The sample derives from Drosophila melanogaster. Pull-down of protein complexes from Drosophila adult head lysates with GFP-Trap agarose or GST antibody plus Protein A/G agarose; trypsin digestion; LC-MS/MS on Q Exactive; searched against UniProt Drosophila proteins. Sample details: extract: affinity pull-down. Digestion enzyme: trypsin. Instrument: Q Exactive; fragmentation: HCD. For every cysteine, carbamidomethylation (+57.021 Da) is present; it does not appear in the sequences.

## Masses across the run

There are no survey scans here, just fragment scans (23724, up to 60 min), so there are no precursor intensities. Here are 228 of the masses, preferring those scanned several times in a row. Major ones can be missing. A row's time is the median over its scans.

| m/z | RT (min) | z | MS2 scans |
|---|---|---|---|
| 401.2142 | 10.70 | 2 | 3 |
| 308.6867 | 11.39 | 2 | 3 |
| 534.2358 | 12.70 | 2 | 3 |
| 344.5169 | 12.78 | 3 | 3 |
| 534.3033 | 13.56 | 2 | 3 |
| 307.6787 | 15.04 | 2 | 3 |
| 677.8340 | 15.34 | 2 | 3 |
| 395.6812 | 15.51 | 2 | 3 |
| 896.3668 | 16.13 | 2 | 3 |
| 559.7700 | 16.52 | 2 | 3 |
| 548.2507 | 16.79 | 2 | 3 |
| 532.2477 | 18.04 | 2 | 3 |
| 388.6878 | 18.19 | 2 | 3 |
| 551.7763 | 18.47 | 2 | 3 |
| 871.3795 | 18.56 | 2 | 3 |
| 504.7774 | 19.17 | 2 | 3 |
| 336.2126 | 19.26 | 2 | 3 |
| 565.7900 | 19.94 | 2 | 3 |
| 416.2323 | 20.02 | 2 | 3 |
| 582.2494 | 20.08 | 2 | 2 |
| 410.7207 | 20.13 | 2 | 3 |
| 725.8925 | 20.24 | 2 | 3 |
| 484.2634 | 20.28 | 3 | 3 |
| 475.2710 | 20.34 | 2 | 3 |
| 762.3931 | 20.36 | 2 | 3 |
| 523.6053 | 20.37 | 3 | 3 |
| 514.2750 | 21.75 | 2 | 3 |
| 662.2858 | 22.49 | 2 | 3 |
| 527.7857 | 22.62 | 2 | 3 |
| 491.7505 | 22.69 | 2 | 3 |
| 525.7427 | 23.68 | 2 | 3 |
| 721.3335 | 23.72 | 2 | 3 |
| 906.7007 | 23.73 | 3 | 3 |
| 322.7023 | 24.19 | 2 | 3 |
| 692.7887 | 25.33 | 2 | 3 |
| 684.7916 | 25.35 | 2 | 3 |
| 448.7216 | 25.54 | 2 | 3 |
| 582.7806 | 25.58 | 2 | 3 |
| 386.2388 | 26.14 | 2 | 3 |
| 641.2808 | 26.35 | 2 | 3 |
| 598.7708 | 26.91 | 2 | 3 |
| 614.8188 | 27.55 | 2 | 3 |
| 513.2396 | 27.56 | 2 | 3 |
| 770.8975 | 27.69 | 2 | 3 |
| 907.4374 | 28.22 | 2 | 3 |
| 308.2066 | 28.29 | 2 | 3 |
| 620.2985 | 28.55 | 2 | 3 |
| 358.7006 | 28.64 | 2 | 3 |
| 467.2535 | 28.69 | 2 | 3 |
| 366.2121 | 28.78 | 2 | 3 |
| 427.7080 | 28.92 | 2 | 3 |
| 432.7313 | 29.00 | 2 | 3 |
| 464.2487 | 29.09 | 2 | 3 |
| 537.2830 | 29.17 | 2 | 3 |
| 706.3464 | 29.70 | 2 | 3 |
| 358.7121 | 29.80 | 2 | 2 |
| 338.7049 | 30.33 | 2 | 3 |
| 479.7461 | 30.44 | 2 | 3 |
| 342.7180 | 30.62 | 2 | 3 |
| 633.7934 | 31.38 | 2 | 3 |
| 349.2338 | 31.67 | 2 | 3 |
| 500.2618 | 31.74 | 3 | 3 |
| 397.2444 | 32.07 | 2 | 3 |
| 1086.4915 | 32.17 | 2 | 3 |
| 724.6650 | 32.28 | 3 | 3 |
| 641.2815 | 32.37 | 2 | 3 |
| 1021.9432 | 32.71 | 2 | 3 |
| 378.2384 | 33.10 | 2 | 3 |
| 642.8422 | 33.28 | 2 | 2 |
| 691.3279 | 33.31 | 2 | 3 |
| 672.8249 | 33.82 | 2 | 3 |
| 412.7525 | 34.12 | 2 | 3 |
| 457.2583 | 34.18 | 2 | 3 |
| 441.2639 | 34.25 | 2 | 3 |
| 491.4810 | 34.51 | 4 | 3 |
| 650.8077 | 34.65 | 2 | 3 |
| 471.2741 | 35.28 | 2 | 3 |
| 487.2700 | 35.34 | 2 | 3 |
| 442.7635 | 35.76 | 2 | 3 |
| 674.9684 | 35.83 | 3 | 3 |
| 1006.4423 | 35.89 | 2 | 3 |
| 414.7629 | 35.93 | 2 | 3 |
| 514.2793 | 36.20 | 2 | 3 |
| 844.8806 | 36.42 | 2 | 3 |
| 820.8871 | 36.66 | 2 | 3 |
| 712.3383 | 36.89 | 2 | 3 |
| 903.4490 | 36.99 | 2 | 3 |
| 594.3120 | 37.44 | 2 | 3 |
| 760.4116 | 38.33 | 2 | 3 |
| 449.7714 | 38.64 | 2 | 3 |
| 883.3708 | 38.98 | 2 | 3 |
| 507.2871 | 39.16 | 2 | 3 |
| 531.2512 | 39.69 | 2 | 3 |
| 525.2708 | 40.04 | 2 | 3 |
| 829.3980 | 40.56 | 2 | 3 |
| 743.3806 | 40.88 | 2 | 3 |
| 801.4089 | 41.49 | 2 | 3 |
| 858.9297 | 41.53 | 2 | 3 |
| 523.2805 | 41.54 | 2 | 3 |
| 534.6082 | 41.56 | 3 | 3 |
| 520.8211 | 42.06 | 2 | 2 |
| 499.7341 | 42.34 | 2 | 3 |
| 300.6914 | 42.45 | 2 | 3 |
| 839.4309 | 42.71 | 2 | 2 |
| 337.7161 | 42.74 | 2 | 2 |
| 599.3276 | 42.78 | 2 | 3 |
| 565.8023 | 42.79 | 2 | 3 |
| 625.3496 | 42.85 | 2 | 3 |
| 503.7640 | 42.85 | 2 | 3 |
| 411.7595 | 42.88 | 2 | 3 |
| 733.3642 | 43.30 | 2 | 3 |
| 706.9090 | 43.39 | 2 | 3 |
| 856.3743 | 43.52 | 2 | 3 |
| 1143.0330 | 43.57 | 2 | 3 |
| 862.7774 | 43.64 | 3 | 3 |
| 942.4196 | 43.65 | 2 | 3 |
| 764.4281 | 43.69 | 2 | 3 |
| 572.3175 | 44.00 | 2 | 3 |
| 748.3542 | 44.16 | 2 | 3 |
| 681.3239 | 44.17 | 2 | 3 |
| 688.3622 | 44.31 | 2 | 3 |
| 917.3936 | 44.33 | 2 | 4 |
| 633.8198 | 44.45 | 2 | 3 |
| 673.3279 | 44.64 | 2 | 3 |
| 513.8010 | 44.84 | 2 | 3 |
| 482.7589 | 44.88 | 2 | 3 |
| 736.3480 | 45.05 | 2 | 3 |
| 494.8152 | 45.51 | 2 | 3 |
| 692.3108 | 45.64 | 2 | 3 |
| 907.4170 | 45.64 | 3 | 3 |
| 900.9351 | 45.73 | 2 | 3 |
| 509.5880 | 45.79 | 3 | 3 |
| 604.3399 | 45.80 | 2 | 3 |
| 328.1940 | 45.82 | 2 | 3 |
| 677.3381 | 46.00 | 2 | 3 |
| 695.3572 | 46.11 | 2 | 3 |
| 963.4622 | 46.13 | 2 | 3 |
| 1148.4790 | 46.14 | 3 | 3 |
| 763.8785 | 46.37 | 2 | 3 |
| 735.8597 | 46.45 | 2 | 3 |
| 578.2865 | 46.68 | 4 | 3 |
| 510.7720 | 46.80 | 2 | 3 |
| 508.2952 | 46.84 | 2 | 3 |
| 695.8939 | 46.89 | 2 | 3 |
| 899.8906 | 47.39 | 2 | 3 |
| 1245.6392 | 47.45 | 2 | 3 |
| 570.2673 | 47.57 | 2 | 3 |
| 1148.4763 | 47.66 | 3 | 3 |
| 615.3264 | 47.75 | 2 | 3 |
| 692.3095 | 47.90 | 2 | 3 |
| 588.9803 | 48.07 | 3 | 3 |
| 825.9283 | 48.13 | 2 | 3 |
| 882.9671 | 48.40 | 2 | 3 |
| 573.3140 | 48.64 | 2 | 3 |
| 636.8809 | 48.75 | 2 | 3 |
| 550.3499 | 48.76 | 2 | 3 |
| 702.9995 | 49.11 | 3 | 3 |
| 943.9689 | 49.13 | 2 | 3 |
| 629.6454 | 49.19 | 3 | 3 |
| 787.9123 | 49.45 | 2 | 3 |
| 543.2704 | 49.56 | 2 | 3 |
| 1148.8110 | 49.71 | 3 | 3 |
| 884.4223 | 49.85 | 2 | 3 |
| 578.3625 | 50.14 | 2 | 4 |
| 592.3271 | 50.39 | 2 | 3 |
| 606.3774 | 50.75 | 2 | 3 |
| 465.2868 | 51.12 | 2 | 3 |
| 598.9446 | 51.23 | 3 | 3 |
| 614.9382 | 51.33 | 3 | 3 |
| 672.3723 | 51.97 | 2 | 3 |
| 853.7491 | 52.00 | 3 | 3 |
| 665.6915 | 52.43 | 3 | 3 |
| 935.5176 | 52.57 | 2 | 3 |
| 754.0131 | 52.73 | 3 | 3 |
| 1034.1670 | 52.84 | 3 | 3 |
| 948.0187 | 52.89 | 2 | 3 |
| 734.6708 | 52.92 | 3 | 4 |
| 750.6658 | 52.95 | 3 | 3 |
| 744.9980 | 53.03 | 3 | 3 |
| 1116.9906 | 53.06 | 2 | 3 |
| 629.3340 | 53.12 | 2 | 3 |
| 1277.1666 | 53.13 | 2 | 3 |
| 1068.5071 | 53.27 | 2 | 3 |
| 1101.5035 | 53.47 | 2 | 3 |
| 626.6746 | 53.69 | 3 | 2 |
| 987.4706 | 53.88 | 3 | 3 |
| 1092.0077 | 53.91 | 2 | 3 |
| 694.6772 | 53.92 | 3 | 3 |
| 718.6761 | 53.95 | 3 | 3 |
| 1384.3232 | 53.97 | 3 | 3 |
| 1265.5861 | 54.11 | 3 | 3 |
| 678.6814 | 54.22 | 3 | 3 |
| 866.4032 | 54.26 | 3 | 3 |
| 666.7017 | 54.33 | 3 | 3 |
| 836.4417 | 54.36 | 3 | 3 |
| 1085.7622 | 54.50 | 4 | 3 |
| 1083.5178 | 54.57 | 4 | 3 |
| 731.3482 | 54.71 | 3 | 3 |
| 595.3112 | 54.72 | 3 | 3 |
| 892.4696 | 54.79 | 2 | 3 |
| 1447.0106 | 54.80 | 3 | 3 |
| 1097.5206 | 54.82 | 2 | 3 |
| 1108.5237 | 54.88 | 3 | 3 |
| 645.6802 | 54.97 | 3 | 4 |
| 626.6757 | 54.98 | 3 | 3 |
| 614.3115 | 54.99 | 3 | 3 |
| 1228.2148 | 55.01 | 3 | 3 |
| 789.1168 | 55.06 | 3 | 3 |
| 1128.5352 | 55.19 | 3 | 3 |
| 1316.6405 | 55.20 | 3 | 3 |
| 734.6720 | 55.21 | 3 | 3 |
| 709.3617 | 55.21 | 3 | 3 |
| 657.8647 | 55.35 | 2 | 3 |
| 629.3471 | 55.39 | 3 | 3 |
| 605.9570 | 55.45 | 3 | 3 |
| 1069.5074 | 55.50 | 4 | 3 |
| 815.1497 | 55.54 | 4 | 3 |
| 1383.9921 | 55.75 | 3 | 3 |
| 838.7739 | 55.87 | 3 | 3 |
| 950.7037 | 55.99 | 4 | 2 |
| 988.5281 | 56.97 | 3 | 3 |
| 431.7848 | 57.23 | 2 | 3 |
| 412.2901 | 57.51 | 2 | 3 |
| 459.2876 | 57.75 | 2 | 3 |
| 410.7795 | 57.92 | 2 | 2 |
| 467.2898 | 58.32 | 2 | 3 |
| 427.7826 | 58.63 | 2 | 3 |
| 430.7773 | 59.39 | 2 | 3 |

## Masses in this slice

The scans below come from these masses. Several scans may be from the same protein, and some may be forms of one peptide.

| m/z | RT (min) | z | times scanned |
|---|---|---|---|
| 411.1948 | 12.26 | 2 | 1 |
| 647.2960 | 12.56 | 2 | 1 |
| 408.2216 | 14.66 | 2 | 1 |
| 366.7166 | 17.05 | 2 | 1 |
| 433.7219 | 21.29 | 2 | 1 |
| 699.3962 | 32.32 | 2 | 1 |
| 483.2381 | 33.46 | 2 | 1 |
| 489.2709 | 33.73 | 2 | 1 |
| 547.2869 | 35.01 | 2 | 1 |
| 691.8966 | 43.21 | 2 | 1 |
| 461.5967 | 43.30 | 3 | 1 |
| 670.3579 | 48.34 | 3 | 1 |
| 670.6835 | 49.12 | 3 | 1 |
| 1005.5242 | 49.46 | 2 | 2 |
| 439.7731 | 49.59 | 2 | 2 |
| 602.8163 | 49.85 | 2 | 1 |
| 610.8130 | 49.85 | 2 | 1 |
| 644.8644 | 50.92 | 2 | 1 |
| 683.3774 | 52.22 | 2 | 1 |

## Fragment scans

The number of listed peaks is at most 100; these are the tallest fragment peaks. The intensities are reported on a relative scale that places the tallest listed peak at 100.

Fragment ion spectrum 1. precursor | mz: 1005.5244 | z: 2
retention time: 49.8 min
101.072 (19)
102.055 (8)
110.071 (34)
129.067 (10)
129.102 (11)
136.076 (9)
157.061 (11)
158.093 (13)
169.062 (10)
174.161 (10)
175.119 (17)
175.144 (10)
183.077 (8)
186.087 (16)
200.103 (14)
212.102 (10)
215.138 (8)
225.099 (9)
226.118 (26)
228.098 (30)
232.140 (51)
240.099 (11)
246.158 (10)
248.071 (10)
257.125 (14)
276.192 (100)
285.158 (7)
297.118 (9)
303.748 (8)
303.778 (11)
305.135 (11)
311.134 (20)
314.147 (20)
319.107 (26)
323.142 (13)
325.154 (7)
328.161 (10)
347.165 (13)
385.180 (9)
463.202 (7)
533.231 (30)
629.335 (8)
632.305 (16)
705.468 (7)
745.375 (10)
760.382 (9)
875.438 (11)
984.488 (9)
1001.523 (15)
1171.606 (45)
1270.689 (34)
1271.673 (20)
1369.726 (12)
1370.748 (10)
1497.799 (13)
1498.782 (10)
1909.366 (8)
Suggested sequence: GQQAQQVVGIQQLVGEN(+0.98)GR
Reliability: 0.99
Alternative assignments: none
Protein: Fat-body protein 1 (Fbp1, Q04691)
Assigned peaks:
y1	175.12
y2	232.14
y3	347.17
y5	533.23
y6	632.31
y7	745.38
y11	1171.61
y12	1270.69
y13	1369.73
y14	1497.80
b2	186.09
b3	314.15
b4	385.18
y9-NH3	984.49
b2-NH3	169.06
b3-NH3	297.12
a2	158.09
internal-QQA	328.16
Q immonium	101.07
E immonium	102.06

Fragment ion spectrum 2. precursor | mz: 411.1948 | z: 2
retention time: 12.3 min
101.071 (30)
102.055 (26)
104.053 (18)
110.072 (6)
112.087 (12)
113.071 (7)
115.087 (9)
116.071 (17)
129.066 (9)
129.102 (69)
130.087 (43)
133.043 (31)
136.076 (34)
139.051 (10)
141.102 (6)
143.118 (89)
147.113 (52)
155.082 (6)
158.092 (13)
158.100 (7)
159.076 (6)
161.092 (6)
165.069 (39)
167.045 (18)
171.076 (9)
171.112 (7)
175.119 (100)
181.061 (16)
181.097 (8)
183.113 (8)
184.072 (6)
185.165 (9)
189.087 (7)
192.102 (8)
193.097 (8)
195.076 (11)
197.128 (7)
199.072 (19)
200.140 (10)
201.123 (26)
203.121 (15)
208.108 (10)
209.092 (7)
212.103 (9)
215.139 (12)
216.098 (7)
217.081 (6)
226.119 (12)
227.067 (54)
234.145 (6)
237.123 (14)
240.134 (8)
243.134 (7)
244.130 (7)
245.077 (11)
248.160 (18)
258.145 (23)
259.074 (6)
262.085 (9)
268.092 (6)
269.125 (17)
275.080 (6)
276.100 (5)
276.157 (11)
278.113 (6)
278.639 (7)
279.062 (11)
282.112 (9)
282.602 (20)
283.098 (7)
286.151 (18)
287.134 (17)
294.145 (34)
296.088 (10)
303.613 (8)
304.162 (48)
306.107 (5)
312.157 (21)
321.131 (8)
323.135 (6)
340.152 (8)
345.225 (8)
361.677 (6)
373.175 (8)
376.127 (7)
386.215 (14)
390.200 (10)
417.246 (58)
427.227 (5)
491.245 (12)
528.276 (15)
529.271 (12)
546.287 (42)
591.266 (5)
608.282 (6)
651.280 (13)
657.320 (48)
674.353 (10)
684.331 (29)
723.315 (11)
Suggested sequence: GLCTNEK
Reliability: 0.75
Alternative assignments: none
Protein: Imaginal disk growth factor 6 (Idgf6, Q23997), if the peptide is right
Assigned peaks:
y1	147.11
y2	276.16
y3	390.20
y4	491.25
y5	651.28
b2	171.11
y1-H2O	129.10
y1-NH3	130.09
y2-H2O	258.15
y3-NH3	373.18
y4-H2O(2+)	237.12
a2	143.12
E immonium	102.06
C(cam) immonium	133.04

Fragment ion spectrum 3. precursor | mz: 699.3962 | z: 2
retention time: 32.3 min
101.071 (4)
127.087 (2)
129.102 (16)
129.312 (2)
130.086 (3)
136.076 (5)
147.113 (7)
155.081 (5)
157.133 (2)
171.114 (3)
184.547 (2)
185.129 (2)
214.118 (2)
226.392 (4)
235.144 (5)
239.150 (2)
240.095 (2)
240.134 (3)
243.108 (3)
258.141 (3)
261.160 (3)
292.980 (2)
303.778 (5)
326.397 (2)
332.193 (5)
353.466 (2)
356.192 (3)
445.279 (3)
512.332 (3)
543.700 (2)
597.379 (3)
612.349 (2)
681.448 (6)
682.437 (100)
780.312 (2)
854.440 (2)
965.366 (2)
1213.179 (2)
Suggested sequence: KQQNIQNVLGQK
Reliability: 0.90
Alternative assignments: none
Protein: Fat-body protein 1 (Fbp1, Q04691)
Assigned peaks:
y1	147.11
y3	332.19
y4	445.28
b5	612.35
b7	854.44
y1-H2O	129.10
y1-NH3	130.09
y2-NH3	258.14
b2-H2O	239.15
b2-NH3	240.13
Q immonium	101.07

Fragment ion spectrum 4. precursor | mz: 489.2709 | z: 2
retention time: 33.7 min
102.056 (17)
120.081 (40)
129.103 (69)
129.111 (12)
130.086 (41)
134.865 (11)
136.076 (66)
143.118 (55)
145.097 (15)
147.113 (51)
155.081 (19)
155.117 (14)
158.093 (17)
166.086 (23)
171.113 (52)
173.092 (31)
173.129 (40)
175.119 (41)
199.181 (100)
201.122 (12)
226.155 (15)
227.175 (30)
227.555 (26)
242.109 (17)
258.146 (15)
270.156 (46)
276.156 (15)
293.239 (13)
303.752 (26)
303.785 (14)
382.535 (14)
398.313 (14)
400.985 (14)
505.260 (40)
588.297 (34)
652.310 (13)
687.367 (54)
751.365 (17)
Suggested sequence: IIVM(+15.99)GTAEK
Reliability: 0.99
Alternative assignments: none
Protein: RE28319p (FipoQ, Q8IGU5)
Assigned peaks:
y1	147.11
y2	276.16
y5	505.26
y7	751.37
b2	227.18
y1-H2O	129.10
y1-NH3	130.09
y2-H2O	258.15
y6-CH4SO	588.30
y7-CH4SO	687.37
a2	199.18
E immonium	102.06

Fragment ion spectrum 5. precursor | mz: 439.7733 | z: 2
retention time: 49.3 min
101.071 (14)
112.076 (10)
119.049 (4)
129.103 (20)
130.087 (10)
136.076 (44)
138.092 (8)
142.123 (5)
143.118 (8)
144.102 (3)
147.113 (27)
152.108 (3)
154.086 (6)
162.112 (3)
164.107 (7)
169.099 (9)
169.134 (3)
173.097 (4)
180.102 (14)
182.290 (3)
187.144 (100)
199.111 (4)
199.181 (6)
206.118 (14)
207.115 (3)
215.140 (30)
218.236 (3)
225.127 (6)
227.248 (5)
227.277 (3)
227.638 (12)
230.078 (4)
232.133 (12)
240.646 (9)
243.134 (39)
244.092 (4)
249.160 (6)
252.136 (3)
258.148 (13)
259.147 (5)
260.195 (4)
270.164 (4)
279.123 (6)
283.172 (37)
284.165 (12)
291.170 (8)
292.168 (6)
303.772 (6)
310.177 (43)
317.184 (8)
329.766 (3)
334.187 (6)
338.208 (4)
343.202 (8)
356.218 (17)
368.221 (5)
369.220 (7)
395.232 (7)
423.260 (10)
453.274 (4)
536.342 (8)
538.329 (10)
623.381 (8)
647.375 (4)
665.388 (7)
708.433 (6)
Suggested sequence: LLDILYK via the M+1 peak
Reliability: 0.50
Alternative assignments: KDVLLYK [0.20]
The evidence is split between these peptides.
Assigned peaks, taking the likeliest candidate:
y1	147.11
y2	310.18
y3	423.26
y4	536.34
y1-H2O	129.10
y1-NH3	130.09
y2-H2O	292.17
y5-H2O(2+)	317.18
a2	199.18
Y immonium	136.08

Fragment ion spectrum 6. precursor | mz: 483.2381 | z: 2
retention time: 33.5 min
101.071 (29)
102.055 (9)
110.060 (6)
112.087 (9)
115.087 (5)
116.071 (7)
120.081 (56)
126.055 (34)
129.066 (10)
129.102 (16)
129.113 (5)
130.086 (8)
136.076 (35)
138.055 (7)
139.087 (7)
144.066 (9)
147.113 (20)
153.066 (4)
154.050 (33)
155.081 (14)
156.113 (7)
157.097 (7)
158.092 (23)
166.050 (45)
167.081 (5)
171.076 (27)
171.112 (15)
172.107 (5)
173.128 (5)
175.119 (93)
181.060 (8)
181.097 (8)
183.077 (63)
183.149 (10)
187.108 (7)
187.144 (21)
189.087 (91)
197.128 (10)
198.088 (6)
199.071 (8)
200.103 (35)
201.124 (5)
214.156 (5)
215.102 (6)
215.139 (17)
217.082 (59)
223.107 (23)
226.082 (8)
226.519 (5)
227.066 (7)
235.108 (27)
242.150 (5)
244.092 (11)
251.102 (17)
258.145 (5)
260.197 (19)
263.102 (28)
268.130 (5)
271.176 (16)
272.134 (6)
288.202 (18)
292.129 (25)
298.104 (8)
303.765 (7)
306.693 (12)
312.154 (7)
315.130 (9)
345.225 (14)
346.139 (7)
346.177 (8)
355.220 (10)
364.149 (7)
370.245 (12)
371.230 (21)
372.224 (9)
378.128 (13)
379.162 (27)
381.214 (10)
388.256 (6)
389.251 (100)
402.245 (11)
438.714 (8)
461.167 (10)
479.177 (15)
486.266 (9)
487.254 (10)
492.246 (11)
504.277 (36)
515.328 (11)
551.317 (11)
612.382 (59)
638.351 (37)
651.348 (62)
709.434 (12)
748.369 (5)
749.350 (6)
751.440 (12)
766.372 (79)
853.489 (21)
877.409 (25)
Suggested sequence: AQDFDTLR
Reliability: 0.99
Alternative assignments: none
Protein: Fat-body protein 1 (Fbp1, Q04691)
Assigned peaks:
y1	175.12
y2	288.20
y3	389.25
y4	504.28
y5	651.35
y6	766.37
b2	200.10
b3	315.13
y1-NH3	158.09
y2-NH3	271.18
y3-NH3	372.22
y4-H2O	486.27
y4-NH3	487.25
y6-H2O	748.37
y6-NH3	749.35
y7-NH3	877.41
y7-H2O(2+)	438.71
b2-NH3	183.08
b3-NH3	298.10
a2	172.11
internal-FDT-H2O	346.14
internal-FDT	364.15
internal-DFD	378.13
internal-DFDT	479.18
Q immonium	101.07
R-NH3 immonium	112.09
F immonium	120.08
R immonium	129.11

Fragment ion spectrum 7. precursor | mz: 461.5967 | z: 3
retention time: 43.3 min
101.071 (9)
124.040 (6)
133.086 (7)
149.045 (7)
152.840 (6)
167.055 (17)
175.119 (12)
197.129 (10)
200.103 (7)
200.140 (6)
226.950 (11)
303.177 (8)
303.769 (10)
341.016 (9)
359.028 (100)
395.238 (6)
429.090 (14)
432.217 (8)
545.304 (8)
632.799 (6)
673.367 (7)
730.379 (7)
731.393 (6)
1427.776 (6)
Suggested sequence: QVLAQIGQIEQR
Reliability: 0.99
Alternative assignments: none
Protein: Fat-body protein 1 (Fbp1, Q04691)
Assigned peaks:
y1	175.12
y2	303.18
y3	432.22
y4	545.30
y5	673.37
y6	730.38
a1	101.07
a2	200.14

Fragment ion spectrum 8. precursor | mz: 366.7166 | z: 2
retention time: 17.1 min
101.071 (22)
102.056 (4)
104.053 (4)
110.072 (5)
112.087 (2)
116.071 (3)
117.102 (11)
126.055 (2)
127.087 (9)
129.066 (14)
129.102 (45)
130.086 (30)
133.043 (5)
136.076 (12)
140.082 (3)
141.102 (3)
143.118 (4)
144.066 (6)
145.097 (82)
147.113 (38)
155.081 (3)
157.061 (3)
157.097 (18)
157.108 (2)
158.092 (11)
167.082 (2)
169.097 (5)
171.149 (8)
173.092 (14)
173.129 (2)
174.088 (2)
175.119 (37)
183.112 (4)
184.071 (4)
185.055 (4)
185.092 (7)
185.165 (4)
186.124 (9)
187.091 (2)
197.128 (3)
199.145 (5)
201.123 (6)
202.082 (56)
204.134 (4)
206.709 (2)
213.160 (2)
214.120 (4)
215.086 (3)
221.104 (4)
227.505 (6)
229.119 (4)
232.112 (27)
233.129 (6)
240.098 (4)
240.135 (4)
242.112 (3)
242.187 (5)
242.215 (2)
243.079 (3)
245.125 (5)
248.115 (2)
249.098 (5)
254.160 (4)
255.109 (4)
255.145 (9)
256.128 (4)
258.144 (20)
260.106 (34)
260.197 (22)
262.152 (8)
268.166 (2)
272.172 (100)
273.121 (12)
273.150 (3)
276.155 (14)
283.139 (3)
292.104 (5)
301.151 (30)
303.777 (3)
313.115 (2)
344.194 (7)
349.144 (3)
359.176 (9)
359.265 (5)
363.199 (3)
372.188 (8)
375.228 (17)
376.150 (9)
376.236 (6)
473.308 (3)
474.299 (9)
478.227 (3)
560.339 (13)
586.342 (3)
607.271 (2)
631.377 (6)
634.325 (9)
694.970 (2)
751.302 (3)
Suggested sequence: TASNVLK
Reliability: 0.99
Alternative assignments: none
Protein: ATP-dependent (S)-NAD(P)H-hydrate dehydratase (Naxd, Q9VVW8)
Assigned peaks:
y1	147.11
y2	260.20
y3	359.27
y4	473.31
y5	560.34
y6	631.38
b2	173.09
y1-H2O	129.10
y1-NH3	130.09
y2-H2O	242.19
b2-H2O	155.08
b3-H2O	242.11
a2	145.10
internal-ASN-H2O	255.11
internal-ASN	273.12
internal-SNV-H2O	283.14
internal-SNV	301.15
internal-ASNV	372.19

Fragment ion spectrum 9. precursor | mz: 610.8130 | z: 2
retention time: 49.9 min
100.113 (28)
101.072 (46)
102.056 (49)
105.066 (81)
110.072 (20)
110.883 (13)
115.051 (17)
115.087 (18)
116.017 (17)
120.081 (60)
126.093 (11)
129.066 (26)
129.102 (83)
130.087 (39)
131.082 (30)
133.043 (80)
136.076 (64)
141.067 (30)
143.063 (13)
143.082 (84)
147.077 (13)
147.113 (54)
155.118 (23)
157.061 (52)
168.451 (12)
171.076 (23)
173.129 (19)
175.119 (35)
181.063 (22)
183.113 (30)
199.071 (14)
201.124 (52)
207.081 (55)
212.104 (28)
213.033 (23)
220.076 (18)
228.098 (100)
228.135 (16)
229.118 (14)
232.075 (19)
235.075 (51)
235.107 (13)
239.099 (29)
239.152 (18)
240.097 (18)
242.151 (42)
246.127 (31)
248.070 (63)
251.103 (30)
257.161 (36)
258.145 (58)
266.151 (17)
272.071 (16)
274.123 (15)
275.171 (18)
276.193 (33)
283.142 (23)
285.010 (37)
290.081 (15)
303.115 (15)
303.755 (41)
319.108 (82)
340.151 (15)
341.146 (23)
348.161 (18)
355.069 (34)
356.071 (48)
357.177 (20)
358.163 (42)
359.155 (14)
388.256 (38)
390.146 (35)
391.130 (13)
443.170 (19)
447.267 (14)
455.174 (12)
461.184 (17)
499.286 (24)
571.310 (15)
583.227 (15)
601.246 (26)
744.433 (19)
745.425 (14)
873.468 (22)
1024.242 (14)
Suggested sequence: M(+15.99)SLEDLQLQK
Reliability: 0.90
Alternative assignments: none
Protein: Fat-body protein 1 (Fbp1, Q04691)
Assigned peaks:
y1	147.11
y2	275.17
y3	388.26
y6	744.43
y7	873.47
b2	235.08
b3	348.16
y1-H2O	129.10
y1-NH3	130.09
y2-H2O	257.16
y2-NH3	258.15
y4-NH3	499.29
b2-CH4SO	171.08
a2	207.08
Q immonium	101.07
E immonium	102.06

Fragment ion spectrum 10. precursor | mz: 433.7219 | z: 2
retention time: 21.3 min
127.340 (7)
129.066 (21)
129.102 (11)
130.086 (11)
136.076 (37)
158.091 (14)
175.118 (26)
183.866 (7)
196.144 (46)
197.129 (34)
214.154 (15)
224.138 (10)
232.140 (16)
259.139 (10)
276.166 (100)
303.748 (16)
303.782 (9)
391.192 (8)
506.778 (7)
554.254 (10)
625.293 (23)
Suggested sequence: QIAYDTR
Reliability: 0.99
Alternative assignments: none
Protein: RE28319p (FipoQ, Q8IGU5)
Assigned peaks:
y1	175.12
y2	276.17
y3	391.19
y4	554.25
y5	625.29
y1-NH3	158.09
y2-NH3	259.14
b2-H2O	224.14
a2	214.15
Y immonium	136.08

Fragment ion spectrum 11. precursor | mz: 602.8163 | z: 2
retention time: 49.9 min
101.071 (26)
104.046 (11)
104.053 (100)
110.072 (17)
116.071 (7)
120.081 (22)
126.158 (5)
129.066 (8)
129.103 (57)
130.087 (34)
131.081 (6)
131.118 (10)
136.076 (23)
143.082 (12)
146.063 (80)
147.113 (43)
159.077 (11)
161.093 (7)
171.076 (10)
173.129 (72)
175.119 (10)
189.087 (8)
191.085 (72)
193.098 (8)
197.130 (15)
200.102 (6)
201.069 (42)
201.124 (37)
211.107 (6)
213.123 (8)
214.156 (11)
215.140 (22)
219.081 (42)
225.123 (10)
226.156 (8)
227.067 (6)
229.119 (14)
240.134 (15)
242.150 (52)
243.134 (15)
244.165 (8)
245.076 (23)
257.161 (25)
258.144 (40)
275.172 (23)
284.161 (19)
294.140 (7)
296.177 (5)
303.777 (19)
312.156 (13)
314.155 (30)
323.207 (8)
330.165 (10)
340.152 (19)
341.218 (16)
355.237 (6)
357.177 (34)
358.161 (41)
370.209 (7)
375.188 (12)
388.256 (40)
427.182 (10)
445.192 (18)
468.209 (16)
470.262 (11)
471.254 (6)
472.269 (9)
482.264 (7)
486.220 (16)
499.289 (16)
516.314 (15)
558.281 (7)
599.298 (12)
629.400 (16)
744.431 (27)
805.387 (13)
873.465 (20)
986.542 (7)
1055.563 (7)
Against scan 9, the neutral mass is about 15.99 Da lighter. The peaks in common include that scan's y1, y2, y3, y6 and y7. Moved by the same mass: scan 9's b2 to 219.08.
Suggested sequence: MSLEDLQLQK
Reliability: 0.99
Alternative assignments: none
Protein: Fat-body protein 1 (Fbp1, Q04691)
Assigned peaks:
y1	147.11
y2	275.17
y3	388.26
y4	516.31
y5	629.40
y6	744.43
y7	873.47
y8	986.54
b2	219.08
y1-H2O	129.10
y1-NH3	130.09
y2-H2O	257.16
y2-NH3	258.14
y4-NH3	499.29
y9-H2O	1055.56
b2-H2O	201.07
b3-H2O	314.16
a2	191.09
internal-SLE-H2O	312.16
internal-SLE	330.17
internal-LED-H2O	340.15
internal-LQL	355.24
internal-DLQ	357.18
internal-LED	358.16
internal-QLQ	370.21
internal-SLED	445.19
internal-DLQL	470.26
internal-EDLQ	486.22
Q immonium	101.07
M immonium	104.05

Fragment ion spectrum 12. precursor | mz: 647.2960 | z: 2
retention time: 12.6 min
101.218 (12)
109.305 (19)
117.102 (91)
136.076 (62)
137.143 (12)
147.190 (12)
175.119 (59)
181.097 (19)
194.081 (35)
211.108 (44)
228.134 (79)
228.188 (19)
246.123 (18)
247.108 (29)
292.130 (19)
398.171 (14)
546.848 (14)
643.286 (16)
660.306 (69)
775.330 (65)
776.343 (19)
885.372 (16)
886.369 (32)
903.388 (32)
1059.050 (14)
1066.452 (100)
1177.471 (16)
Suggested sequence: VQYQDNNQER
Reliability: 0.99
Alternative assignments: none
Protein: Fat-body protein 1 (Fbp1, Q04691)
Assigned peaks:
y1	175.12
y5	660.31
y6	775.33
y7	903.39
y8	1066.45
b2	228.13
y5-NH3	643.29
y7-H2O	885.37
y7-NH3	886.37
y9-NH3	1177.47
b2-NH3	211.11
internal-QY	292.13
Y immonium	136.08

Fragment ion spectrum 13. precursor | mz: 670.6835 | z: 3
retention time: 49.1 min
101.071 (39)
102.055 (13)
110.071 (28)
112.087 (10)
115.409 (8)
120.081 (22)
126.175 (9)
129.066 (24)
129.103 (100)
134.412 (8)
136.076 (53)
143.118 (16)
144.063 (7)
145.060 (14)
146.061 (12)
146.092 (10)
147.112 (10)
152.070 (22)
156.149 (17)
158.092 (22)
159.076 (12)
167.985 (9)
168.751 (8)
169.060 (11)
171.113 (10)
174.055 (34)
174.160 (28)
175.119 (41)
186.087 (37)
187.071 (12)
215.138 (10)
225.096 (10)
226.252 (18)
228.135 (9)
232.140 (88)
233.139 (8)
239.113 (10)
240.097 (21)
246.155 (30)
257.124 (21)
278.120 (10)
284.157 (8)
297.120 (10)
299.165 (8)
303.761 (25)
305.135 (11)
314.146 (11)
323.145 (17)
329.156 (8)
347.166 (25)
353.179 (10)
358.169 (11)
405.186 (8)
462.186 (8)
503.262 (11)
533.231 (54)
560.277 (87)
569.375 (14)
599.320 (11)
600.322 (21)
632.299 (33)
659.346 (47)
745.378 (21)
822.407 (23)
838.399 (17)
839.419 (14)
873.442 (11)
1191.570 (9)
The same neutral mass as scan 1, in a different charge state. The peaks in common include scan 1's b2, b3, y1, y2, y3, y5, y6 and y7.
Suggested sequence: GQQAQQVVGIQQLVGEN(+0.98)GR
Reliability: 0.99
Alternative assignments: none
Protein: Fat-body protein 1 (Fbp1, Q04691)
Assigned peaks:
y1	175.12
y2	232.14
y3	347.17
y5	533.23
y6	632.30
y7	745.38
y8	873.44
b2	186.09
b3	314.15
y3-H2O	329.16
b2-NH3	169.06
b3-NH3	297.12
b8-NH3	822.41
a2	158.09
Q immonium	101.07
E immonium	102.06
R-NH3 immonium	112.09

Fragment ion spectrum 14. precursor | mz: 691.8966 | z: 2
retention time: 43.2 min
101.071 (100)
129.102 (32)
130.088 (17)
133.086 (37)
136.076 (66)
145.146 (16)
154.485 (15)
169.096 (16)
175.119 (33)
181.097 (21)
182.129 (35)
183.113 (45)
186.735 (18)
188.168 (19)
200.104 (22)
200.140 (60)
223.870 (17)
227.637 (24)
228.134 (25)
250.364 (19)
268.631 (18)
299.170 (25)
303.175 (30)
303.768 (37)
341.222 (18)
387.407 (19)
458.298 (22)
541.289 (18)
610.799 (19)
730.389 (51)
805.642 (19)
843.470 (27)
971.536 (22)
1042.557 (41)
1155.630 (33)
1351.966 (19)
Same neutral mass as scan 7, at another charge and at about the same time. The peaks in common include scan 7's y1, y2 and y6.
Suggested sequence: QVLAQIGQIEQR
Reliability: 0.90
Alternative assignments: none
Protein: Fat-body protein 1 (Fbp1, Q04691)
Assigned peaks:
y1	175.12
y2	303.18
y6	730.39
y7	843.47
y8	971.54
y9	1042.56
y10	1155.63
b2	228.13
b3	341.22
a1	101.07
a2	200.14
internal-AQ	200.10
internal-QIG	299.17

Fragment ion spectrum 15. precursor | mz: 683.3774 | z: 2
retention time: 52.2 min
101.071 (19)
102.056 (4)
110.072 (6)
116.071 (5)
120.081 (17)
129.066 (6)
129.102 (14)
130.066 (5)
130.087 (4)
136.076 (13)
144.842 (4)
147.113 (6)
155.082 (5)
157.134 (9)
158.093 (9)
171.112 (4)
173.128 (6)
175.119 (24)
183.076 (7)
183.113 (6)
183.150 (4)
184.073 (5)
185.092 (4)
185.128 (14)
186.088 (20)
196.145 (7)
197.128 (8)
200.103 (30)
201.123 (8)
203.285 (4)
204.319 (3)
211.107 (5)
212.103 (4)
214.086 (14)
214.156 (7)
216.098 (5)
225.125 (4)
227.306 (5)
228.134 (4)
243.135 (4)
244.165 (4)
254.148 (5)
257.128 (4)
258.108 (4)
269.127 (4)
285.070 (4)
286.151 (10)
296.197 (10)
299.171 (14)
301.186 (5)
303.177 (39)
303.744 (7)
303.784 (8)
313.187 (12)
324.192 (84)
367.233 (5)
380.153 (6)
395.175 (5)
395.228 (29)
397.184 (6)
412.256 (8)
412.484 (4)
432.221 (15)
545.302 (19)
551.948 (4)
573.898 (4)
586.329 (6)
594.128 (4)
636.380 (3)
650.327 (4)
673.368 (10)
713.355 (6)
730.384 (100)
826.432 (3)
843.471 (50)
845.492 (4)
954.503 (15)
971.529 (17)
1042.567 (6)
Compared with scan 7, this peptide measures about 17.03 Da lighter. Recurring here: that scan's y1, y2, y3, y4, y5 and y6.
Suggested sequence: (-17.03)-QVLAQIGQIEQR
Reliability: 0.99
Alternative assignments: none
Protein: Fat-body protein 1 (Fbp1, Q04691)
Assigned peaks:
y1	175.12
y2	303.18
y3	432.22
y4	545.30
y5	673.37
y6	730.38
y7	843.47
y8	971.53
y9	1042.57
b2	211.11
b3	324.19
b4	395.23
b6	636.38
y1-NH3	158.09
y2-NH3	286.15
y6-NH3	713.36
y7-NH3	826.43
y8-NH3	954.50
a2	183.11
a3	296.20
a4	367.23
internal-LA-CO	157.13
internal-IG	171.11
internal-LA	185.13
internal-GQ	186.09
internal-AQ	200.10
internal-IE-H2O	225.13
internal-IE	243.14
internal-EQ	258.11
internal-QIG	299.17
internal-LAQ	313.19
internal-VLAQ	412.26
Q immonium	101.07
E immonium	102.06

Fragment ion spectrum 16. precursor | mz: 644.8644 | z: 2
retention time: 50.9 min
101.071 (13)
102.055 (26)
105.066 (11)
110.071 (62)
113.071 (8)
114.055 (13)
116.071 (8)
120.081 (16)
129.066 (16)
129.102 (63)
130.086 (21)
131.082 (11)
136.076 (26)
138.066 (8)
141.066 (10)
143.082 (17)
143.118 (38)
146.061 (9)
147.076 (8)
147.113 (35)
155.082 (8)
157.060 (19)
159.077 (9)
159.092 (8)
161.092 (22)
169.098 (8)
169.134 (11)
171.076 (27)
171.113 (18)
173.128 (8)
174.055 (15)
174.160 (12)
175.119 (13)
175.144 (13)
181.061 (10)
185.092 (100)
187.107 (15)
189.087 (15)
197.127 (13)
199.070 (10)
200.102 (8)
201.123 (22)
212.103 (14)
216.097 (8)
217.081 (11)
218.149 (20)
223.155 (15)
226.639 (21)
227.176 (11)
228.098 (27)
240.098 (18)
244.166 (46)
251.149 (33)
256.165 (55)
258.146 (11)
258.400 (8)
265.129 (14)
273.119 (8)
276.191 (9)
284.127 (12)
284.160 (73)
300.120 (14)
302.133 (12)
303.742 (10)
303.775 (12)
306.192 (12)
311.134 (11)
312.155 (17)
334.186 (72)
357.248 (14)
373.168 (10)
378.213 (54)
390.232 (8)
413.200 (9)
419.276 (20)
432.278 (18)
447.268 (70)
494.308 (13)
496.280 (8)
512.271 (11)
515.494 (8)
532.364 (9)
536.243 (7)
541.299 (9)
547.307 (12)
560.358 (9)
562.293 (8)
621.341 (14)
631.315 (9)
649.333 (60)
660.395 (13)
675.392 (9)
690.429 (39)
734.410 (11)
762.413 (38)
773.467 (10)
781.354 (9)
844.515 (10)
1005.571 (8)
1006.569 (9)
Suggested sequence: (+42.01)-AAVSDIPVHLPK
Reliability: 0.99
Alternative assignments: none
Protein: ATP-dependent (S)-NAD(P)H-hydrate dehydratase (Naxd, Q9VVW8)
Assigned peaks:
y1	147.11
y2	244.17
y3	357.25
y4	494.31
y6	690.43
y9	1005.57
b1	114.06
b2	185.09
b3	284.16
y1-H2O	129.10
y1-NH3	130.09
a3	256.17
internal-AVS	258.15
internal-VSD	302.13
internal-PVH	334.19
internal-AVSD	373.17
internal-SDIP	413.20
internal-IPVH	447.27
H immonium	110.07
y9 M+1	1006.57

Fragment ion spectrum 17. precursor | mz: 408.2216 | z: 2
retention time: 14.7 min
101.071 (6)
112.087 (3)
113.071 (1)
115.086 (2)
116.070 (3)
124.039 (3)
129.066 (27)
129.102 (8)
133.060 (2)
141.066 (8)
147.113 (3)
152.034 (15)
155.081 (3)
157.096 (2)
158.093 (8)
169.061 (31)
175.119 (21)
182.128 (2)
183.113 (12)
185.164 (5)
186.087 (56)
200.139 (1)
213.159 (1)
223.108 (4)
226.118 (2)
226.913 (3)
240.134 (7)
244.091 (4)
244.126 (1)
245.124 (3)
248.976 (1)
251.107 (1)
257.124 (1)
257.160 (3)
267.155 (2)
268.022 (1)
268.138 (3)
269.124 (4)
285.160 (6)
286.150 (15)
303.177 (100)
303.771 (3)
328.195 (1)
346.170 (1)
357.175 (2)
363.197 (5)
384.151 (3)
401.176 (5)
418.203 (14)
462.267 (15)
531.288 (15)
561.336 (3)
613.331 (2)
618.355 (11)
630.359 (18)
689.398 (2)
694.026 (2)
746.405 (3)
Suggested sequence: GQVIDQR
Reliability: 0.99
Alternative assignments: none
Protein: Fat-body protein 1 (Fbp1, Q04691)
Assigned peaks:
y1	175.12
y2	303.18
y3	418.20
y4	531.29
y5	630.36
b2	186.09
y2-NH3	286.15
y3-NH3	401.18
y5-NH3	613.33
b2-NH3	169.06
a2	158.09
a3	257.16
internal-VI-CO	185.16
internal-VI	213.16
internal-DQ	244.09
internal-IDQ	357.18
Q immonium	101.07
R-NH3 immonium	112.09

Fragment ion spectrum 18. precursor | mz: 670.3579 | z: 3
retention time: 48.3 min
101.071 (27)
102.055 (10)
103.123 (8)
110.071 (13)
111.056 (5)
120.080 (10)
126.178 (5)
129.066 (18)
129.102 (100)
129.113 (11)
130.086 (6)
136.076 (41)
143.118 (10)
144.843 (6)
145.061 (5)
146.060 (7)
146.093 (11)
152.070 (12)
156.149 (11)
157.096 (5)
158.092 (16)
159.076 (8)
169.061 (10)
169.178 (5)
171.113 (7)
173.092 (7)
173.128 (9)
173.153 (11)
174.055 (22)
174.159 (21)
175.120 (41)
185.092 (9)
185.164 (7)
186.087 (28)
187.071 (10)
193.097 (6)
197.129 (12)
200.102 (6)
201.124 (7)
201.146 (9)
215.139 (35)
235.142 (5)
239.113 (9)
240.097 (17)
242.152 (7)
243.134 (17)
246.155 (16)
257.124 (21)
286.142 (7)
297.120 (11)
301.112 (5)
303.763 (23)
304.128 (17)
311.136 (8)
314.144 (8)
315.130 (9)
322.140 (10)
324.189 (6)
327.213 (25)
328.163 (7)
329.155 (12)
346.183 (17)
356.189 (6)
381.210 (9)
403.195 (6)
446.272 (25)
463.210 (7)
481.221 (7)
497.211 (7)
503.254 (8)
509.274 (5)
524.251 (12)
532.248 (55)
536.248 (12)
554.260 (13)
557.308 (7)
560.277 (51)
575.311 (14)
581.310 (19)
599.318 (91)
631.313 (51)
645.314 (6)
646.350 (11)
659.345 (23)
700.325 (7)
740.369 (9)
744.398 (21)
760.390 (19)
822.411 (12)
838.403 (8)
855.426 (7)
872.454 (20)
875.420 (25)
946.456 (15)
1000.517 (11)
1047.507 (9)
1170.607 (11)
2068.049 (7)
Compared with scan 13, the neutral mass is about 0.98 Da lighter. The peaks in common include that scan's b2, b3 and y1. Shifted by that mass: scan 13's y3 to 346.18, y5 to 532.25, y6 to 631.31, y7 to 744.40, y8 to 872.45.
Suggested sequence: GQQAQQVVGIQQLVGENGR
Reliability: 0.99
Alternative assignments: none
Protein: Fat-body protein 1 (Fbp1, Q04691)
Assigned peaks:
y1	175.12
y3	346.18
y5	532.25
y6	631.31
y7	744.40
y8	872.45
y9	1000.52
y10(2+)	557.31
y11	1170.61
b2	186.09
b3	314.14
b7	740.37
y3-NH3	329.16
y8-NH3	855.43
b2-NH3	169.06
b3-NH3	297.12
b8-NH3	822.41
a2	158.09
internal-VGE	286.14
internal-GEN	301.11
internal-QQA	328.16
internal-QQV	356.19
Q immonium	101.07
E immonium	102.06
R immonium	129.11
Looks chimeric with: ELVGYTVTTTADNAETGLR (3+), giving b2 243.13, y4 446.27, y5 575.31, y6 646.35, y7 760.39, y8 875.42, y9 946.46, y10 1047.51

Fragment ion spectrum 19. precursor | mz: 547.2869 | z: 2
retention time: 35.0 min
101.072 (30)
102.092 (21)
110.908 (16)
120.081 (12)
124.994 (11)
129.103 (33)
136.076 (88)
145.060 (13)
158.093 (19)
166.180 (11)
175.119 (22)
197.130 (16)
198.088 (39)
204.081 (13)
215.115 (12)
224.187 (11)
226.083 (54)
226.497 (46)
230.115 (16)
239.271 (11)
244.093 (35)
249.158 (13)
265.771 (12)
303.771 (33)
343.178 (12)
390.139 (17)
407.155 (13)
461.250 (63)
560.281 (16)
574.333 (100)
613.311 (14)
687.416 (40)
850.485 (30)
Suggested sequence: QDYILTQGR
Reliability: 0.99
Alternative assignments: none
Protein: Fat-body protein 1 (Fbp1, Q04691)
Assigned peaks:
y1	175.12
y4	461.25
y5	574.33
y6	687.42
y7	850.49
b2	244.09
b3	407.16
y1-NH3	158.09
y2-NH3	215.12
y3-NH3	343.18
b2-H2O	226.08
a1	101.07
internal-TQ	230.12
Y immonium	136.08

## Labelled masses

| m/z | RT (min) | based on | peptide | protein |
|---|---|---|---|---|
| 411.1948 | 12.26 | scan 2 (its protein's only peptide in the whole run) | GLCTNEK (uncertain) | Idgf6, if the peptide is right (rests on one peptide) |
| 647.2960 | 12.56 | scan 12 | VQYQDNNQER | Fbp1 |
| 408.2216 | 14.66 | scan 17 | GQVIDQR | Fbp1 |
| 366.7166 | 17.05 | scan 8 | TASNVLK | Naxd |
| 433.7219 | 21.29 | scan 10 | QIAYDTR | FipoQ |
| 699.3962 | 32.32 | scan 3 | KQQNIQNVLGQK | Fbp1 |
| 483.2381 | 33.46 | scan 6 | AQDFDTLR | Fbp1 |
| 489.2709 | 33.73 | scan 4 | IIVM(+15.99)GTAEK | FipoQ |
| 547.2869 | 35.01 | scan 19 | QDYILTQGR | Fbp1 |
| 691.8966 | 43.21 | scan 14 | QVLAQIGQIEQR | Fbp1 |
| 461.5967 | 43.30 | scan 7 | QVLAQIGQIEQR | Fbp1 |
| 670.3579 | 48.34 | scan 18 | GQQAQQVVGIQQLVGENGR | Fbp1 |
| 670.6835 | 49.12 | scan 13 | GQQAQQVVGIQQLVGEN(+0.98)GR | Fbp1 |
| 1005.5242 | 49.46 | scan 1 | GQQAQQVVGIQQLVGEN(+0.98)GR | Fbp1 |
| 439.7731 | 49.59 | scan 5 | LLDILYK via the M+1 peak (uncertain) | - |
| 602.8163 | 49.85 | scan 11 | MSLEDLQLQK | Fbp1 |
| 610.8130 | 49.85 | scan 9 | M(+15.99)SLEDLQLQK | Fbp1 |
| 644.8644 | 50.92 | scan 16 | (+42.01)-AAVSDIPVHLPK | Naxd |
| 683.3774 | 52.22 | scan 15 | (-17.03)-QVLAQIGQIEQR | Fbp1 |

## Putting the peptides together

- Scans 1, 3, 6, 7, 9, 11, 12, 13, 14, 15, 17, 18 and 19: 8 peptides of Fat-body protein 1 (Fbp1, Q04691). These scans cover residues 33-42, 122-129, 228-239, 304-313, 465-473, 674-685, 704-710 and 927-945 of its 1029 residues.
- Scans 4 and 10: 2 peptides of RE28319p (FipoQ, Q8IGU5). These scans cover residues 110-116 and 448-456 of its 559 residues.
- Scans 8 and 16: 2 peptides of ATP-dependent (S)-NAD(P)H-hydrate dehydratase (Naxd, Q9VVW8). These scans cover residues 2-13 and 124-130 of its 300 residues.